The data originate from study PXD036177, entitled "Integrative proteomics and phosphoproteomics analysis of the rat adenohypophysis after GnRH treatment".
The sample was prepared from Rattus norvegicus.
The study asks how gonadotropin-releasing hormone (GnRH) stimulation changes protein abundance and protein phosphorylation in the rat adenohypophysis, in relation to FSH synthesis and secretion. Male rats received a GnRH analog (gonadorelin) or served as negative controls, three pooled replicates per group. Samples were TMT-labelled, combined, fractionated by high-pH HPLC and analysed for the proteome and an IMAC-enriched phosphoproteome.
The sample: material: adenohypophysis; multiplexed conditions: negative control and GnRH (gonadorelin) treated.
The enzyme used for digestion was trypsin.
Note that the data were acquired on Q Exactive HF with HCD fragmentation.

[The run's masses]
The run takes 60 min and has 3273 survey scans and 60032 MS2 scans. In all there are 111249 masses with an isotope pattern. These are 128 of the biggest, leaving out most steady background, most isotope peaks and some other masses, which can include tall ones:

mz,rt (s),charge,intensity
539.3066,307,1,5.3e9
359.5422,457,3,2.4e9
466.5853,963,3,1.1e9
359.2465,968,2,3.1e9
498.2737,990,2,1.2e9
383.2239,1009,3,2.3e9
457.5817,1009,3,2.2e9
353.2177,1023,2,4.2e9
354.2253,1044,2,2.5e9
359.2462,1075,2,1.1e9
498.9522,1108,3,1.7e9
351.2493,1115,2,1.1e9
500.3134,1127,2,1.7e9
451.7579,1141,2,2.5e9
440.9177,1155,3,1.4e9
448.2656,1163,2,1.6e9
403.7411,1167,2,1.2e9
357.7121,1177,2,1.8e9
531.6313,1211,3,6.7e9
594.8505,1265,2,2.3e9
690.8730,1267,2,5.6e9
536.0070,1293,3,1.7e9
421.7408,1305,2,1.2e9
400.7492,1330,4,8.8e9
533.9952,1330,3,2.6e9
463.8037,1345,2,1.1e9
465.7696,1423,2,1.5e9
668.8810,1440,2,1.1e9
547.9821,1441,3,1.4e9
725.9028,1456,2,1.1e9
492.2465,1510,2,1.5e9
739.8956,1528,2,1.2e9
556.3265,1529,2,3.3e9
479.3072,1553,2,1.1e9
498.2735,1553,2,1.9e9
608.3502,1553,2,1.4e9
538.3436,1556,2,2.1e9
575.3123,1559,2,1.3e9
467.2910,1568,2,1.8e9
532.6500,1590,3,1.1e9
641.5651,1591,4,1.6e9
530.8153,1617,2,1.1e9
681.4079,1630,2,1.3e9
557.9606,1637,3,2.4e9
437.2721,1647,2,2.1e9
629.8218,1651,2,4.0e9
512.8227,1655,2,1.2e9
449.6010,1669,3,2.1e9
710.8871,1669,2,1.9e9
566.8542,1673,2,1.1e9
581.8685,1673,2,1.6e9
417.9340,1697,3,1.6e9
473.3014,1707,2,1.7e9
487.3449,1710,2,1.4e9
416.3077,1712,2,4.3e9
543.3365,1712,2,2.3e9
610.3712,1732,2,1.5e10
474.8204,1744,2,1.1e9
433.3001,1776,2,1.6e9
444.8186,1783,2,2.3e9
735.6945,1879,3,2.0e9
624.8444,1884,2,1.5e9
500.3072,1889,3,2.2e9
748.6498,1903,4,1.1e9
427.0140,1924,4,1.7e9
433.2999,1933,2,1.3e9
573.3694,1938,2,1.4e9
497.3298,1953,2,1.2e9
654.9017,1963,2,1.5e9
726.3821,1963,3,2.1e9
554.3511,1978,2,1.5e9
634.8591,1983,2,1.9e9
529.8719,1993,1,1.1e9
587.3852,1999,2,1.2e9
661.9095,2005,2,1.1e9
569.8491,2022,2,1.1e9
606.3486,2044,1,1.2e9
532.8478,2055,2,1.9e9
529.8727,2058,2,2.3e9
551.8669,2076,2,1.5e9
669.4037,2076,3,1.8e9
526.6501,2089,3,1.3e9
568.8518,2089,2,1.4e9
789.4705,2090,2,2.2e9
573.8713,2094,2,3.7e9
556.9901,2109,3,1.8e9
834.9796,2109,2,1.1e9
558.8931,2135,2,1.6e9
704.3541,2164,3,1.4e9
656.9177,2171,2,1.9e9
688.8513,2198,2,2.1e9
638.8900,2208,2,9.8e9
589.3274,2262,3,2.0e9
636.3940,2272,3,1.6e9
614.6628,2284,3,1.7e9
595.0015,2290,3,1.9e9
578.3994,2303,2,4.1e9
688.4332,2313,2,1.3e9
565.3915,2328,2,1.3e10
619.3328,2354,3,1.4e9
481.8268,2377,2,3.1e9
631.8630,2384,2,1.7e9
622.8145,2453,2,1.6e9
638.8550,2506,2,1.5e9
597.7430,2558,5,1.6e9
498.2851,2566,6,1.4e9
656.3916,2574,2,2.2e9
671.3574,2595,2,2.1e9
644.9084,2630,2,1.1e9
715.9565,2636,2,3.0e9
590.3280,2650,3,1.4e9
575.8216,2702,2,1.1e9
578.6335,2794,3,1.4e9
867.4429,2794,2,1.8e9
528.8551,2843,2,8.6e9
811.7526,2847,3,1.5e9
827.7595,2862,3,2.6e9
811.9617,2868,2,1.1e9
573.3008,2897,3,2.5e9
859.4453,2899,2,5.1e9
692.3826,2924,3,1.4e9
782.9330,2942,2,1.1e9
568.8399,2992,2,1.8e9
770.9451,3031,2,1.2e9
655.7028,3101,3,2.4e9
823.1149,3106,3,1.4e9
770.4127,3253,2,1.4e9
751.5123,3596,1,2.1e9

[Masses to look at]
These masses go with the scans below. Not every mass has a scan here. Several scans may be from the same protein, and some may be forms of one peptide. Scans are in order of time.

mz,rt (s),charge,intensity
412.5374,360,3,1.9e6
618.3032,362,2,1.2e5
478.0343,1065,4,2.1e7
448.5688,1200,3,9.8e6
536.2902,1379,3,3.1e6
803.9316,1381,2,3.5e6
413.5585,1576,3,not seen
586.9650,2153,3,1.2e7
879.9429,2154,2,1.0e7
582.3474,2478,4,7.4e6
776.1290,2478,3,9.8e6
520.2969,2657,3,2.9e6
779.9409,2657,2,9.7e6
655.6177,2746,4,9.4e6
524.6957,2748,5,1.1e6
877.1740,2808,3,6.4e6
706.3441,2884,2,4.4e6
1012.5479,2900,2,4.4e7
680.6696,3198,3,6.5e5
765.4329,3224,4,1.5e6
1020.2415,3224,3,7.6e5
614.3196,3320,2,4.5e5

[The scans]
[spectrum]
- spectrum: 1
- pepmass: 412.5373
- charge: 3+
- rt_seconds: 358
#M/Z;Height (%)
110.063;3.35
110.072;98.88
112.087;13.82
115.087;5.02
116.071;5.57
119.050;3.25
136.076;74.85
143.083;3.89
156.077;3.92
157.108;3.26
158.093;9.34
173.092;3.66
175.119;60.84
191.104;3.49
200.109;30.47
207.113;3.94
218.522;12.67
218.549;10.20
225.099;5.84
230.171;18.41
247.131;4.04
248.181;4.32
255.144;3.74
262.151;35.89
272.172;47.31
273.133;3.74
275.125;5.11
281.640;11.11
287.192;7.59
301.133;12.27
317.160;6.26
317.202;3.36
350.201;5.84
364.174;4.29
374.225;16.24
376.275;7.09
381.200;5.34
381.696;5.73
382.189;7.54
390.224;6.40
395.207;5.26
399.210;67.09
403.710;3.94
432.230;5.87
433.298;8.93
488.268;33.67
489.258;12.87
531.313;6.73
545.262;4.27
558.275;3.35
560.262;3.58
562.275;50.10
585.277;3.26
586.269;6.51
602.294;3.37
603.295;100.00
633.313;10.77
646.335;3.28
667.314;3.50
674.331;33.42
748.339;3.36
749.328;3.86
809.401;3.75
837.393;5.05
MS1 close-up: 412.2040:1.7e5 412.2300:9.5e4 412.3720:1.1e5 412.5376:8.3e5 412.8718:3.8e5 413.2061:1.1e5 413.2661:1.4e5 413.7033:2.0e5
Shortlist:
* (tmt)-GSNDAYHSR: high
Interpreted peaks: imm. H (110.072) | imm. R-NH3 (112.087) | imm. Y (136.076) | y1-H2O (157.108) | y1-NH3 (158.093) | y1 (175.119) | y3-H2O++ (191.104) | y3++ (200.109) | int HS (225.099) | cleaved tag (230.171) | y2 (262.151) | y4++ (281.640) | b1 (287.192) | y5++ (317.160) | b2 (374.225) | y3-H2O (381.200) | y3 (399.210) | b3 (488.268) | y4 (562.275) | b4-NH3 (586.269) | b4 (603.295) | y5 (633.313) | a5 (646.335) | b5 (674.331) | y6 (748.339) | a6 (809.401) | b6 (837.393)

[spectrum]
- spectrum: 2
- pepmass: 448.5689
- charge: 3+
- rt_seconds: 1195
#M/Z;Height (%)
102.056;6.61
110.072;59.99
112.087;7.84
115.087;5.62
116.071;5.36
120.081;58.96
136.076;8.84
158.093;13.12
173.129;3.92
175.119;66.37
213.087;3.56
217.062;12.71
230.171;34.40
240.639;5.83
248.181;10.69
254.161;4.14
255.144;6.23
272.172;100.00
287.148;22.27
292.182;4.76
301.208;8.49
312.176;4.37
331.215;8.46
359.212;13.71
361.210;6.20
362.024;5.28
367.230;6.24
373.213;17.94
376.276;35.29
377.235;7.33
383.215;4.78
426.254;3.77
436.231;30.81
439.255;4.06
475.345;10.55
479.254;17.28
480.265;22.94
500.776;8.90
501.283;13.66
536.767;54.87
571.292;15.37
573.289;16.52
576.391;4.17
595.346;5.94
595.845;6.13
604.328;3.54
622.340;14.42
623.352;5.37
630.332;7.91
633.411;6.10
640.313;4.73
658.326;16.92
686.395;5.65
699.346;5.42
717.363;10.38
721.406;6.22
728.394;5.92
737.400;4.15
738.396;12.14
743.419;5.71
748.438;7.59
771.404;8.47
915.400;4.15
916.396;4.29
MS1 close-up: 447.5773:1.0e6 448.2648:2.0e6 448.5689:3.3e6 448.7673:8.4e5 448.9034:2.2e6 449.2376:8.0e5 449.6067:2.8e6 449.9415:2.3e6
Shortlist:
* (tmt)-VGDESFPAHR: fairly high
Interpreted peaks: imm. E (102.056) | imm. H (110.072) | imm. R-NH3 (112.087) | imm. F (120.081) | y1-NH3 (158.093) | y1 (175.119) | cleaved tag (230.171) | y4++ (240.639) | y2 (312.176) | y3 (383.215) | y4 (480.265) | b3 (501.283) | b4 (630.332) | b5-H2O (699.346) | b5 (717.363)

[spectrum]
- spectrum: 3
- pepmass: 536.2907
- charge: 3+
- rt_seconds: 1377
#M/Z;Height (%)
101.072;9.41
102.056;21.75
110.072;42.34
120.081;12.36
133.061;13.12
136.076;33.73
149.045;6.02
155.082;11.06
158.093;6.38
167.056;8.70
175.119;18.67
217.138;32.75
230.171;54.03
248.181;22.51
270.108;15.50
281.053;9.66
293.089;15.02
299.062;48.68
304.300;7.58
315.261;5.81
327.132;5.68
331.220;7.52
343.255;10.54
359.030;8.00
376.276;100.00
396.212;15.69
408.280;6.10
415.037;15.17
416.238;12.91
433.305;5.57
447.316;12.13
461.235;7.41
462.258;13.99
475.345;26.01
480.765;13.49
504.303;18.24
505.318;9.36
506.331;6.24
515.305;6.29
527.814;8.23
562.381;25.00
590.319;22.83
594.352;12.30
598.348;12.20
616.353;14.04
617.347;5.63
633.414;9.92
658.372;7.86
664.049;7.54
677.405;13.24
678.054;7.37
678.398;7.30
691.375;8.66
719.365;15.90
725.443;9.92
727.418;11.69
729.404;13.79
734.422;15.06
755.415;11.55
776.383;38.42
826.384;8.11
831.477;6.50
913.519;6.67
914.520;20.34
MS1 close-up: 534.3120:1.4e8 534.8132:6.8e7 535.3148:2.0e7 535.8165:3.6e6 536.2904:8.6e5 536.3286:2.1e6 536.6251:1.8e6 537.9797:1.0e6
Shortlist:
* (tmt)-TMQEGPGDSVK(tmt): high
Interpreted peaks: imm. Q (101.072) | imm. E (102.056) | cleaved tag (230.171) | int PGD (270.108) | int GPGD (327.132) | b1 (331.220) | y1 (376.276) | y6++ (416.238) | b2 (462.258) | y2 (475.345) | y3 (562.381) | b3 (590.319) | y4 (677.405) | b4 (719.365) | y5 (734.422) | b5 (776.383) | y6 (831.477)

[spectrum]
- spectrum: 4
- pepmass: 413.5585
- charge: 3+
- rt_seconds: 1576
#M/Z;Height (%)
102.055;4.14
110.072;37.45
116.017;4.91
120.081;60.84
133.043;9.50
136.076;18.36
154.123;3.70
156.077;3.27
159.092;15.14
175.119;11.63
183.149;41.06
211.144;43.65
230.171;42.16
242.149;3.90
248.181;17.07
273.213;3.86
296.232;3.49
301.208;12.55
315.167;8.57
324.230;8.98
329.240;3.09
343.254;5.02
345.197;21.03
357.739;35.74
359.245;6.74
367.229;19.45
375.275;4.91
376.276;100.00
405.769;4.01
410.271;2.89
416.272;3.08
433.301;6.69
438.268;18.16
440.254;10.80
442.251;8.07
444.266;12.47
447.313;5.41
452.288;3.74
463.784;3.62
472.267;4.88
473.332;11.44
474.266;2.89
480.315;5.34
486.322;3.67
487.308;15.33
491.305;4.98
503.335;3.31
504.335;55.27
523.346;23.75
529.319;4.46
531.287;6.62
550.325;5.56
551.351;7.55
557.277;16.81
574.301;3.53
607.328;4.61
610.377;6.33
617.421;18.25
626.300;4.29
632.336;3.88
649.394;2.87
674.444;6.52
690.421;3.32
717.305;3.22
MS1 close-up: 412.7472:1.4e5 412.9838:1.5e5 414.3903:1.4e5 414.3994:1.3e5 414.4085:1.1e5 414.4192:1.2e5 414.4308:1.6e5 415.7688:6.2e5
Shortlist:
* (tmt)-DVYTGDALR: fairly high
Interpreted peaks: imm. Y (136.076) | y1 (175.119) | cleaved tag (230.171) | b1 (345.197) | a2 (416.272) | b2 (444.266) | y4 (474.266) | y5 (531.287) | b3 (607.328) | y6 (632.336)

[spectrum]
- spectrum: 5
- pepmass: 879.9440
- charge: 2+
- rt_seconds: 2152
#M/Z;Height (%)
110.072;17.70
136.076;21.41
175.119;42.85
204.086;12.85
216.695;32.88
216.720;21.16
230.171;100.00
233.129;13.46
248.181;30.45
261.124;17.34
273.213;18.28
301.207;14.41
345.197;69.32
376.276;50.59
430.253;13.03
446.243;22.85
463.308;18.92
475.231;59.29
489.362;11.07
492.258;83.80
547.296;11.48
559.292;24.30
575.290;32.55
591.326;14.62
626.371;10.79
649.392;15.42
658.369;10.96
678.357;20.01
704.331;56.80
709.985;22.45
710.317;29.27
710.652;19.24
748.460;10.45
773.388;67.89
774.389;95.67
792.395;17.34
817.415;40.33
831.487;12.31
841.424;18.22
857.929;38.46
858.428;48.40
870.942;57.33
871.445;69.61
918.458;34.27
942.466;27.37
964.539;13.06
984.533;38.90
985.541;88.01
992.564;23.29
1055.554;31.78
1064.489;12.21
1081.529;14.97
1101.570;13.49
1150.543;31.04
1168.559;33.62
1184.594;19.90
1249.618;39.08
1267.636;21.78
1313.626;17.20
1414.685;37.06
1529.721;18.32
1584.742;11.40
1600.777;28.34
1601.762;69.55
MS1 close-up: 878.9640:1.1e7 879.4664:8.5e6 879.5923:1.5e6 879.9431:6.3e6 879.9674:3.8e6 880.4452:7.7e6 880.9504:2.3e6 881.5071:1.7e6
Shortlist:
* (tmt)-DTEELTYSVPYGR: high
Interpreted peaks: imm. Y (136.076) | y1 (175.119) | cleaved tag (230.171) | int PY-CO (233.129) | int PY (261.124) | b1 (345.197) | b2 (446.243) | y4-NH3 (475.231) | y4 (492.258) | a3 (547.296) | b3 (575.290) | y5 (591.326) | y6 (678.357) | b4 (704.331) | b5 (817.415) | y7 (841.424) | prec-H2O++ (870.942) | prec-H2O++ iso1 (871.445) | b6 (918.458) | y8 (942.466) | y9 (1055.554) | b7 (1081.529) | b8-H2O (1150.543) | b8 (1168.559) | y10 (1184.594) | b9-H2O (1249.618) | b9 (1267.636) | y11 (1313.626) | y12 (1414.685)
Probable co-eluting peptide: (tmt)-AEEVDPNFYSK(tmt), charge 2, m/z 878.96; its peaks: y1 (376.276) | b2 (430.253) | y2 (463.308) | b3 (559.292) | y3 (626.371) | b5 (773.388) | y6 (984.533)

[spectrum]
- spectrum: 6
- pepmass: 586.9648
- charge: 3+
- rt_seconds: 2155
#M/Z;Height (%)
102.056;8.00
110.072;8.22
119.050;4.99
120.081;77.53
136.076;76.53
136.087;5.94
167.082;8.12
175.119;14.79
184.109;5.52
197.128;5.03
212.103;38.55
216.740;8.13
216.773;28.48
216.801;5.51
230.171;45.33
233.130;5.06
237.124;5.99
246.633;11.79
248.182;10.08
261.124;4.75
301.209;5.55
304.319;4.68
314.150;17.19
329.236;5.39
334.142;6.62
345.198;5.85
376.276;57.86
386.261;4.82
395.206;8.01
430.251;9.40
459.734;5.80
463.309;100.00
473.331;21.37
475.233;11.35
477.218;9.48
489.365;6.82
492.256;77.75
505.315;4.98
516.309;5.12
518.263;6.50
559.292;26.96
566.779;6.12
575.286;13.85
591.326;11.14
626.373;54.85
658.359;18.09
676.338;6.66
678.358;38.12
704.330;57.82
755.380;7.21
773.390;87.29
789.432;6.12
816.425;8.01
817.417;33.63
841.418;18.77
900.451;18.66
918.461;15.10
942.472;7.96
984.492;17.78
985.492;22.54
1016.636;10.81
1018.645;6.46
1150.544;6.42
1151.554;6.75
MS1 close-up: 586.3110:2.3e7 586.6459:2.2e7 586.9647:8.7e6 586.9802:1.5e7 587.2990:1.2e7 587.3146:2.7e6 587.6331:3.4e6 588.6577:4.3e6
The same neutral mass as scan 5, at another charge and at about the same time. Recurring here: that scan's b5, b6, y1, y4, y5, y6, y7 and y8.
Shortlist:
* (tmt)-DTEELTYSVPYGR: high
Interpreted peaks: imm. E (102.056) | imm. Y (136.076) | y1 (175.119) | cleaved tag (230.171) | y4++ (246.633) | b1 (345.198) | y3 (395.206) | y4-NH3 (475.233) | y4 (492.256) | b3 (575.286) | y5 (591.326) | a4 (676.338) | y6 (678.358) | b4 (704.330) | b5 (817.417) | y7 (841.418) | b6-H2O (900.451) | b6 (918.461) | y8 (942.472) | b8-H2O (1150.544) | b8-H2O iso1 (1151.554)
Probable co-eluting peptide: (tmt)-AEEVDPNFYSK(tmt), charge 3, m/z 586.31; its peaks: y1 (376.276) | b2 (430.251) | y2 (463.309) | b3 (559.292) | y3 (626.373) | b4 (658.359) | b5 (773.390)

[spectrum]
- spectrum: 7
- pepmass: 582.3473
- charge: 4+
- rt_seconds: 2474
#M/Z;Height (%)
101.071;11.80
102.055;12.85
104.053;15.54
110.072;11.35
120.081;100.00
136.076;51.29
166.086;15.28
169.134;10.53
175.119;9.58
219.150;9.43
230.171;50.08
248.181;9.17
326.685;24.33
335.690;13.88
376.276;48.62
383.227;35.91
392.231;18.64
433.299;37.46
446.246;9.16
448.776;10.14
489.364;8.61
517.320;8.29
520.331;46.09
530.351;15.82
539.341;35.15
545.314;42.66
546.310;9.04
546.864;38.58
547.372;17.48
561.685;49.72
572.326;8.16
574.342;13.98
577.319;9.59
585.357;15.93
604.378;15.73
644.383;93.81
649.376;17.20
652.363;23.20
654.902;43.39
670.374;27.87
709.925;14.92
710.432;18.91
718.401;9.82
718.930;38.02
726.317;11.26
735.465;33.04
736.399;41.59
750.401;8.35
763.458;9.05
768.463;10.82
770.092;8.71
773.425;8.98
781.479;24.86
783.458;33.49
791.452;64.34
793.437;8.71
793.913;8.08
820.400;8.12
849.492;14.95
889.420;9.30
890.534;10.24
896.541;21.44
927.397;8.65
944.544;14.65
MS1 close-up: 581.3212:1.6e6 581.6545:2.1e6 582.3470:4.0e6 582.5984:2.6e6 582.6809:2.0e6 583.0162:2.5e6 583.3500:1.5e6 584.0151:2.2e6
Shortlist:
* (tmt)-ESVVFVQTDK(tmt)PVYK(tmt): high
Interpreted peaks: imm. Q (101.071) | imm. E (102.055) | imm. F (120.081) | imm. Y (136.076) | cleaved tag (230.171) | y1 (376.276) | b2 (446.246) | a3 (517.320) | y2 (539.341) | b3 (545.314) | y5++ (546.864) | int TDK(tmt) (574.342) | y6++ (604.378) | b4 (644.383) | y7++ (654.902) | y8-H2O++ (709.925) | y8-H2O++ iso1 (710.432) | y8++ (718.930) | y4 (735.465) | a5 (763.458) | y9++ (768.463) | b5 (791.452)

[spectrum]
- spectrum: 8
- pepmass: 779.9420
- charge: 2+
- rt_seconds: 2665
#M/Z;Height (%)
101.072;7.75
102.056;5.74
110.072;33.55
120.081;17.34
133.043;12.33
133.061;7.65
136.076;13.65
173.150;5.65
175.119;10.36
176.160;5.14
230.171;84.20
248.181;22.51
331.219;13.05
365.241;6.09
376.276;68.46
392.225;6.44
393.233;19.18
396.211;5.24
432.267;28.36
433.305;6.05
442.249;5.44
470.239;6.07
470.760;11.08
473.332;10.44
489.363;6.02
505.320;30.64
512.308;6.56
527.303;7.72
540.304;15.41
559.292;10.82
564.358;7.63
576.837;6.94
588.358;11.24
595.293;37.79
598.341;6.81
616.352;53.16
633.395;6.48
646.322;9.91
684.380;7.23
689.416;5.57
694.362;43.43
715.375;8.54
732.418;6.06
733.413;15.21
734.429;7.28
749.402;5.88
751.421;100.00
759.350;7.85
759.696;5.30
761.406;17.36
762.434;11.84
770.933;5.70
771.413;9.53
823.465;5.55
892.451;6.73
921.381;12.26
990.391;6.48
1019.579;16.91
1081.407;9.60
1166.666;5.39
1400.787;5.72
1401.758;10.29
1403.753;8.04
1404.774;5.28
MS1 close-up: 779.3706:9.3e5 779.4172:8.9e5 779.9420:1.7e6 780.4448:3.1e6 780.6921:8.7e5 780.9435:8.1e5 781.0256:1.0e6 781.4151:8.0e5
Shortlist:
* (tmt)-YFPVC(cam)VSTK(tmt): high
Interpreted peaks: imm. F (120.081) | imm. C(cam) (133.043) | imm. Y (136.076) | cleaved tag (230.171) | a1 (365.241) | y1 (376.276) | b1 (393.233) | a2 (512.308) | b2 (540.304) | y3 (564.358) | prec-H2O++ (770.933) | prec-NH3++ (771.413) | y5 (823.465) | y7 (1019.579) | y8 (1166.666)

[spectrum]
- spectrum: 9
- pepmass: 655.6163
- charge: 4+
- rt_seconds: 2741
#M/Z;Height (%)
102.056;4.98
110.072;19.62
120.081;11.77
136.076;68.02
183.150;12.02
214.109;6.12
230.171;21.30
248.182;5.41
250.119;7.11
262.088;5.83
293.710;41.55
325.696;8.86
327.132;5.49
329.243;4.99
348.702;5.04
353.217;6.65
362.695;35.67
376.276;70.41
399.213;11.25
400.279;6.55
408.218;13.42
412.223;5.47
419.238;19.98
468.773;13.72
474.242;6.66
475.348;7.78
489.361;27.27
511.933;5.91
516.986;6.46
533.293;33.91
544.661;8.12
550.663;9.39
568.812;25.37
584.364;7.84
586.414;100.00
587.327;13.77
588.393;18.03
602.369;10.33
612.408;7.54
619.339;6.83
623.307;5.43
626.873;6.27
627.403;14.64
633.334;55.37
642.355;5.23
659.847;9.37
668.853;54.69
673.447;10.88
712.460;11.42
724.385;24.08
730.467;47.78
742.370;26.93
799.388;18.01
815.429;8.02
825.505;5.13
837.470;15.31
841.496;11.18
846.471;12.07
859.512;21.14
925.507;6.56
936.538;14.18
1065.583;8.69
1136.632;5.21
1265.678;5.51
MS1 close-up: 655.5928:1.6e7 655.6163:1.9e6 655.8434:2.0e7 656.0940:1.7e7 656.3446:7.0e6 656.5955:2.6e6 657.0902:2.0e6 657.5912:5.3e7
Shortlist:
* (tmt)-HTVTM(ox)IPGDGIGPELMLHVK(tmt): medium
Interpreted peaks: imm. E (102.056) | imm. H (110.072) | cleaved tag (230.171) | b4-H2O++ (325.696) | y1 (376.276) | b5-H2O++ (399.213) | b5++ (408.218) | y2 (475.348) | y3 (612.408) | y9++ (626.873) | b5 (815.429) | y14-H2O++ (837.470) | y14++ (846.471)

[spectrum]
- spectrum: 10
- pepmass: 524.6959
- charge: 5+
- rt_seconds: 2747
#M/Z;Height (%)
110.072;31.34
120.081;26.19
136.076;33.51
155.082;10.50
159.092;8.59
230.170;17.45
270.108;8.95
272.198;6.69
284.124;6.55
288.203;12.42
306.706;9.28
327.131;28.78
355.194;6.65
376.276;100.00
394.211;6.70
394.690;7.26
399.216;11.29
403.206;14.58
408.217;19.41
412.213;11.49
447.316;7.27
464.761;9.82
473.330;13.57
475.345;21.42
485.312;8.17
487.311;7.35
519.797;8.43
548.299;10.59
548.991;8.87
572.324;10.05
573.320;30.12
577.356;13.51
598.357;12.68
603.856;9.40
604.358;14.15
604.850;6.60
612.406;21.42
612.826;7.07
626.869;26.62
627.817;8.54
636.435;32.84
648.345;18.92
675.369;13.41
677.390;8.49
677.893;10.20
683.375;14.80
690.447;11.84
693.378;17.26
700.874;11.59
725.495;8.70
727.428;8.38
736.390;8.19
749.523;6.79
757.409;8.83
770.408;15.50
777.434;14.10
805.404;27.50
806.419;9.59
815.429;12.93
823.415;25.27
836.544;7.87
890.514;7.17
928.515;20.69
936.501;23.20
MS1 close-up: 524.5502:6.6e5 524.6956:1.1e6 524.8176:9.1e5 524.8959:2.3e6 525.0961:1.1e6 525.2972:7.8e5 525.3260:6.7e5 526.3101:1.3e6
Shortlist:
* (tmt)-HTVTM(ox)IPGDGIGPELMLHVK(tmt): high
Interpreted peaks: imm. H (110.072) | cleaved tag (230.170) | int PGD (270.108) | int GPE (284.124) | y3++ (306.706) | int PGDG (327.131) | y1 (376.276) | b5-H2O++ (399.216) | b5++ (408.217) | b6++ (464.761) | y2 (475.345) | y6++ (485.312) | y8++ (598.357) | y3 (612.406) | y9++ (626.869) | b10++ (627.817) | y4 (725.495) | b5 (815.429) | b6 (928.515)

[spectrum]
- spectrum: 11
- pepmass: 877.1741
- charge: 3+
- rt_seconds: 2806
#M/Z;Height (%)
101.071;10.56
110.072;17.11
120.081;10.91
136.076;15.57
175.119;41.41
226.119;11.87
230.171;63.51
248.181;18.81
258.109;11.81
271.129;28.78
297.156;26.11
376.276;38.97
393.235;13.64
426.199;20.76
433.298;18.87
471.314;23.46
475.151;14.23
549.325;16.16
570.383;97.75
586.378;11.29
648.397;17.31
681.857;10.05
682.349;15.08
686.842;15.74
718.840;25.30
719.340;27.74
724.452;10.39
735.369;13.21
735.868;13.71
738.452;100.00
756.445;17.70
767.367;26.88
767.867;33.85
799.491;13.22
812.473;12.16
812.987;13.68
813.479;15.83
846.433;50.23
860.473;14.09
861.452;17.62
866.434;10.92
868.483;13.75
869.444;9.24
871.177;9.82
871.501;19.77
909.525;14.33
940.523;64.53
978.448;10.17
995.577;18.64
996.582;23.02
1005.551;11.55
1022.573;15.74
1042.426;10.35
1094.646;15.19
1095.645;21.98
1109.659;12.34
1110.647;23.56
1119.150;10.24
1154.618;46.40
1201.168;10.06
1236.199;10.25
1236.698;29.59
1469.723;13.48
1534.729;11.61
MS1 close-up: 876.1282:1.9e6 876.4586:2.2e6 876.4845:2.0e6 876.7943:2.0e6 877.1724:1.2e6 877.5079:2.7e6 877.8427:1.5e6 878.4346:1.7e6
Shortlist:
* (tmt)-YGVVLDEIK(tmt)PSSAPELQAVR: fairly high
Interpreted peaks: imm. Q (101.071) | imm. Y (136.076) | y1 (175.119) | cleaved tag (230.171) | b1 (393.235) | b3 (549.325) | y5 (586.378) | b4 (648.397) | b9++ (738.452) | y12++ (756.445) | y7 (812.473) | y13++ (812.987) | prec-H2O+++ (871.177) | prec-NH3+++ (871.501) | b13++ (909.525) | b7 (1005.551) | b15++ (1022.573) | y19-NH3++ (1110.647) | y19++ (1119.150) | y11 (1154.618)
Probable co-eluting peptide: (tmt)-GAIVPAQEVPPPTVPM(ox)DYSWAR, charge 3, m/z 876.13; its peaks: b3 (471.314) | b4 (570.383) | b8 (995.577) | b9 (1094.646)

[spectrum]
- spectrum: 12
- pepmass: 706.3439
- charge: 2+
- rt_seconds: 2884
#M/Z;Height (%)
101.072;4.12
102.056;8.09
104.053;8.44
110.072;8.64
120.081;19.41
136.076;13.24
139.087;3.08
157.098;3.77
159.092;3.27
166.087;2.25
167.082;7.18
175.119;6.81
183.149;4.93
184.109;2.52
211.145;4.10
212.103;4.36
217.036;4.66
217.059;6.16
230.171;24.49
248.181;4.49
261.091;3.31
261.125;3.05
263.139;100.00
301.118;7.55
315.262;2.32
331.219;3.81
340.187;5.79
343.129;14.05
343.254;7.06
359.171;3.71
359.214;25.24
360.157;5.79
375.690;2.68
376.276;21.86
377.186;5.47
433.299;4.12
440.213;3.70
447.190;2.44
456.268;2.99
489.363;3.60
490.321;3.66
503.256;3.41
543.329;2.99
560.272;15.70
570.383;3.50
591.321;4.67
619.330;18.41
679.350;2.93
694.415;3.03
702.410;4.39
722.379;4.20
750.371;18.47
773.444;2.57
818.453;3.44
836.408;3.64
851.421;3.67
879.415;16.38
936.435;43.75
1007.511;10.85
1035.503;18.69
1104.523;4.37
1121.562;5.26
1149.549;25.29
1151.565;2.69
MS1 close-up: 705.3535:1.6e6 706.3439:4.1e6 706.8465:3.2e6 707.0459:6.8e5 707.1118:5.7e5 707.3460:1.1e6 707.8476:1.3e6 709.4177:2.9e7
Shortlist:
* (tmt)-EPYMEGVNPF: high
Interpreted peaks: imm. E (102.056) | imm. M (104.053) | imm. F (120.081) | imm. Y (136.076) | int GV (157.098) | y1 (166.087) | int NP-CO (184.109) | int NP (212.103) | cleaved tag (230.171) | int ME (261.091) | int PY (261.125) | y2 (263.139) | a1 (331.219) | y3-H2O (359.171) | b1 (359.214) | y3-NH3 (360.157) | y3 (377.186) | b2 (456.268) | b3 (619.330) | a4 (722.379) | b4 (750.371) | a5 (851.421) | b5 (879.415) | b6 (936.435) | a7 (1007.511) | b7 (1035.503) | b8 (1149.549)

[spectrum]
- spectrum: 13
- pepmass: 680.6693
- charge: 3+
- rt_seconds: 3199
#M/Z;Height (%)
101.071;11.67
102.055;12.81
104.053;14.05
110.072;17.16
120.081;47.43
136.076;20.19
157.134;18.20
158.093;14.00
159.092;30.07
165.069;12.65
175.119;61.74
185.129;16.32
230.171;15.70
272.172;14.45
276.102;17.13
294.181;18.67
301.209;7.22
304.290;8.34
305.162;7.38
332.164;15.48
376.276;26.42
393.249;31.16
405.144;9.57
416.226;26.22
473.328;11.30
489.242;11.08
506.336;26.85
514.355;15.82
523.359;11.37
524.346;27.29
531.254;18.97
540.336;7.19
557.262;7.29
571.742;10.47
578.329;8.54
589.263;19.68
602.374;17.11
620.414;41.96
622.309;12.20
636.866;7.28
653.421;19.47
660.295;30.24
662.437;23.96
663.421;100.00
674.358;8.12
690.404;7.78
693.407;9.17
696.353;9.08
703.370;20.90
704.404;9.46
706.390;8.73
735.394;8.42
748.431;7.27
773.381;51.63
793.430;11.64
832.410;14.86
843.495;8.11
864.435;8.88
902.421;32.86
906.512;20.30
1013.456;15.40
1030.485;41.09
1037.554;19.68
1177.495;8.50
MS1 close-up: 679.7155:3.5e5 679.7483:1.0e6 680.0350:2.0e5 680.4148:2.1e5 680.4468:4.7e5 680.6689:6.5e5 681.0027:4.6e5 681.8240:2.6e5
Shortlist:
* (tmt)-ALGC(triox)LEASWETIEQGR: fairly high
Interpreted peaks: imm. Q (101.071) | imm. E (102.055) | y1-NH3 (158.093) | imm. W (159.092) | y1 (175.119) | cleaved tag (230.171) | b1 (301.209) | y4 (489.242) | b4 (622.309) | y6 (703.370) | b5 (735.394) | y7 (832.410) | b6 (864.435)

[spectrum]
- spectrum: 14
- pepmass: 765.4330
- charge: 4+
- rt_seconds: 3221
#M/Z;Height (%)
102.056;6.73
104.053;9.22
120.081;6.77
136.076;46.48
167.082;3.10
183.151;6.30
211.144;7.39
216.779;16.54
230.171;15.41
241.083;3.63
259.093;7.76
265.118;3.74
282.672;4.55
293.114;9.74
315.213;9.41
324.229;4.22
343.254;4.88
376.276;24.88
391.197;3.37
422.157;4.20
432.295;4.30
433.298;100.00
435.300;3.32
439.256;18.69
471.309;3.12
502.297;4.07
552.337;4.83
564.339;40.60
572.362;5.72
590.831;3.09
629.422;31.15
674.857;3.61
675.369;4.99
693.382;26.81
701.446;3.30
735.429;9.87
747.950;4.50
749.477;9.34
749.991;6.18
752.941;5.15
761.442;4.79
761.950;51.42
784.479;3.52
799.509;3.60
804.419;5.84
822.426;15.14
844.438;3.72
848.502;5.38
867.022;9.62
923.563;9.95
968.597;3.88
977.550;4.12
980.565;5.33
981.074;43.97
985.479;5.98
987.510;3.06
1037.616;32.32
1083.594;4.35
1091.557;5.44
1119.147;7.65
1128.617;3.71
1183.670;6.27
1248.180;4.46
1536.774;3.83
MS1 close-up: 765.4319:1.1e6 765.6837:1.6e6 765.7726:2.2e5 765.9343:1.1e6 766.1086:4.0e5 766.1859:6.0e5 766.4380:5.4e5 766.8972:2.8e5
Shortlist:
* (tmt)-IQTYLESTK(tmt)PIIDLYEEMGK(tmt): high
Interpreted peaks: imm. E (102.056) | imm. M (104.053) | imm. Y (136.076) | int PI-CO (183.151) | int PI (211.144) | cleaved tag (230.171) | int EE-H2O (241.083) | int EE (259.093) | int TY (265.118) | y3++ (282.672) | int YE (293.114) | int PII (324.229) | b1 (343.254) | y1 (376.276) | int YEE (422.157) | y2 (433.298) | int PIID (439.256) | b2 (471.309) | int PIIDL (552.337) | y3 (564.339) | b3 (572.362) | y4-H2O (675.369) | y4 (693.382) | b4 (735.429) | b9-H2O++ (752.941) | b9++ (761.950) | y5-H2O (804.419) | y5 (822.426) | b5 (848.502) | b11++ (867.022) | b12++ (923.563) | b6 (977.550) | b13++ (981.074) | y6 (985.479) | b14++ (1037.616) | b15++ (1119.147) | b16++ (1183.670) | b17++ (1248.180)

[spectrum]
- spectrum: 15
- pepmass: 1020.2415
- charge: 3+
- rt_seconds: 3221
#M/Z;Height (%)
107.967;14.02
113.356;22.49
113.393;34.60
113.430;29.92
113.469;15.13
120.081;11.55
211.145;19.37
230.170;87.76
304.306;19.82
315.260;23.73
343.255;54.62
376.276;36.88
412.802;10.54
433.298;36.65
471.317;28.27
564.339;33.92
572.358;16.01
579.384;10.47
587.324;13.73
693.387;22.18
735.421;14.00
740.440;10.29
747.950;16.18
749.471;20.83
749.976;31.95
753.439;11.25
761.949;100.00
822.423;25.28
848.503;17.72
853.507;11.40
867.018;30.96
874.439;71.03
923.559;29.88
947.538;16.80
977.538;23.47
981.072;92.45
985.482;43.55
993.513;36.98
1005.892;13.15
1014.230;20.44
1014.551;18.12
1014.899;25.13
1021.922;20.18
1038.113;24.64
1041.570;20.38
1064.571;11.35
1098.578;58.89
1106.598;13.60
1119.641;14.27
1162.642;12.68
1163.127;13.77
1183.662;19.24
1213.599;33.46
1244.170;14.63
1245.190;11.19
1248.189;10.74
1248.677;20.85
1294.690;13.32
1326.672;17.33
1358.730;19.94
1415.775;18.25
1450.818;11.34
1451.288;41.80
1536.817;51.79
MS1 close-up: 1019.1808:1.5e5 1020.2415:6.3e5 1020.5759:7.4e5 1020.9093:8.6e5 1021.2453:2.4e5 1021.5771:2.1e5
Same neutral mass as scan 14, in a different charge state and at about the same time. Recurring here: that scan's b16++, b17++, y1, y2, y3, y4, y5 and y6.
Shortlist:
* (tmt)-IQTYLESTK(tmt)PIIDLYEEMGK(tmt): high
Interpreted peaks: int PI (211.145) | cleaved tag (230.170) | a1 (315.260) | b1 (343.255) | y1 (376.276) | y2 (433.298) | b2 (471.317) | y3 (564.339) | b3 (572.358) | y4 (693.387) | b4 (735.421) | b9-NH3++ (753.439) | b9++ (761.949) | y5 (822.423) | b5 (848.503) | b11++ (867.018) | b12++ (923.559) | y12++ (947.538) | b6 (977.538) | b13++ (981.072) | y6 (985.482) | prec-H2O+++ (1014.230) | prec-NH3+++ (1014.551) | y14++ (1041.570) | b7 (1064.571) | y7 (1098.578) | y16++ (1162.642) | b16++ (1183.662) | y8 (1213.599) | y17++ (1244.170) | b17++ (1248.189) | y18++ (1294.690) | y9 (1326.672) | y19++ (1358.730) | y11 (1536.817)

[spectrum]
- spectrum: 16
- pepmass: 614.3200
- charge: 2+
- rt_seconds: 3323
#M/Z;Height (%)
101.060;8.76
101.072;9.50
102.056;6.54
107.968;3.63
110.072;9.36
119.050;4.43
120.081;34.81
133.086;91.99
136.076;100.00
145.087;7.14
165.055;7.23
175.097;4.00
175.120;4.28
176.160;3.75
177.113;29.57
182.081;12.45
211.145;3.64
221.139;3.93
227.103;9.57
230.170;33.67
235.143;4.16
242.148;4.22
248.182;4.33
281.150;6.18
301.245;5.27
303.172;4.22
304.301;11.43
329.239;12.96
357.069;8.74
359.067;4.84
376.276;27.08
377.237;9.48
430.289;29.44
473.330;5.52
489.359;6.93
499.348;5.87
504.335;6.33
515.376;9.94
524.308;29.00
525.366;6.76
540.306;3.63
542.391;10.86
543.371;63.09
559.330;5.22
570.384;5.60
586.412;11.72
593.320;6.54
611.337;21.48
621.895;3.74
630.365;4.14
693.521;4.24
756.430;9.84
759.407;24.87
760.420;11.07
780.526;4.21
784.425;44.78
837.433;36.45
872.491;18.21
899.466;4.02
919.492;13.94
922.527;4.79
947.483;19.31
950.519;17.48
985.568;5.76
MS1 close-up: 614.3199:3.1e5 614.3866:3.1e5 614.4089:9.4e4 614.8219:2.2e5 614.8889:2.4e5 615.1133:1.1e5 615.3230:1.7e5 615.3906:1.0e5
Shortlist:
* (tmt)-FFPYYVY: fairly high
Interpreted peaks: imm. F (120.081) | imm. Y (136.076) | y1 (182.081) | cleaved tag (230.170) | y2 (281.150) | b1 (377.237) | b2 (524.308) | a4 (756.430) | b4 (784.425) | a5 (919.492) | b5 (947.483)

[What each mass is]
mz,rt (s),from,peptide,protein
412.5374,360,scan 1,(tmt)-GSNDAYHSR,Cst3
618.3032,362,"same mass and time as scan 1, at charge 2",(tmt)-GSNDAYHSR,Cst3
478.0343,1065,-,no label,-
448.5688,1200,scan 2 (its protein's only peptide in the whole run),(tmt)-VGDESFPAHR,Patz1 (rests on one peptide)
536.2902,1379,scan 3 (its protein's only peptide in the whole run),(tmt)-TMQEGPGDSVK(tmt),Klc4 (rests on one peptide)
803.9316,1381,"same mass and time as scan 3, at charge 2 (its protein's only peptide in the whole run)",(tmt)-TMQEGPGDSVK(tmt),Klc4 (rests on one peptide)
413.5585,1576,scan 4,(tmt)-DVYTGDALR,Psmb1
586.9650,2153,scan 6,(tmt)-DTEELTYSVPYGR,Mug1 (or a close relative)
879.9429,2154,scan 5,(tmt)-DTEELTYSVPYGR,Mug1 (or a close relative)
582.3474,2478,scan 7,(tmt)-ESVVFVQTDK(tmt)PVYK(tmt),Mug1
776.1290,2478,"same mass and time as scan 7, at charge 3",(tmt)-ESVVFVQTDK(tmt)PVYK(tmt),Mug1
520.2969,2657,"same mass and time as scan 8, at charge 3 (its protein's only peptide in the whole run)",(tmt)-YFPVC(cam)VSTK(tmt),Washc1 (rests on one peptide)
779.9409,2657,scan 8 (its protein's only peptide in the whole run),(tmt)-YFPVC(cam)VSTK(tmt),Washc1 (rests on one peptide)
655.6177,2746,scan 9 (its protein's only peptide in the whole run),(tmt)-HTVTM(ox)IPGDGIGPELMLHVK(tmt) (uncertain),"Idh3g, if the peptide is right (rests on one peptide)"
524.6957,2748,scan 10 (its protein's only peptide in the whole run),(tmt)-HTVTM(ox)IPGDGIGPELMLHVK(tmt),Idh3g (rests on one peptide)
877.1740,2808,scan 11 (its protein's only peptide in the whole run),(tmt)-YGVVLDEIK(tmt)PSSAPELQAVR,Cope (rests on one peptide)
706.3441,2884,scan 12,(tmt)-EPYMEGVNPF,Rasa1
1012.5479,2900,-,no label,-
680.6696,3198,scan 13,(tmt)-ALGC(triox)LEASWETIEQGR,Mug1 (or a close relative)
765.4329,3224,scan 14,(tmt)-IQTYLESTK(tmt)PIIDLYEEMGK(tmt),Cmpk1
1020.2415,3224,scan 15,(tmt)-IQTYLESTK(tmt)PIIDLYEEMGK(tmt),Cmpk1
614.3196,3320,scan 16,(tmt)-FFPYYVY,Psmb1

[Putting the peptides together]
- Scans 4 and 16: 2 peptides of Proteasome subunit beta type-1 (Psmb1, P18421). These scans cover residues 128-134 and 213-221 of its 240 residues.
- Scans 5, 6, 7 and 13: 3 peptides of Murinoglobulin-1 (Mug1, Q03626). These scans cover residues 126-139, 650-662 and 1137-1152 of its 1487 residues. 2 of the peptides could also come from a close relative.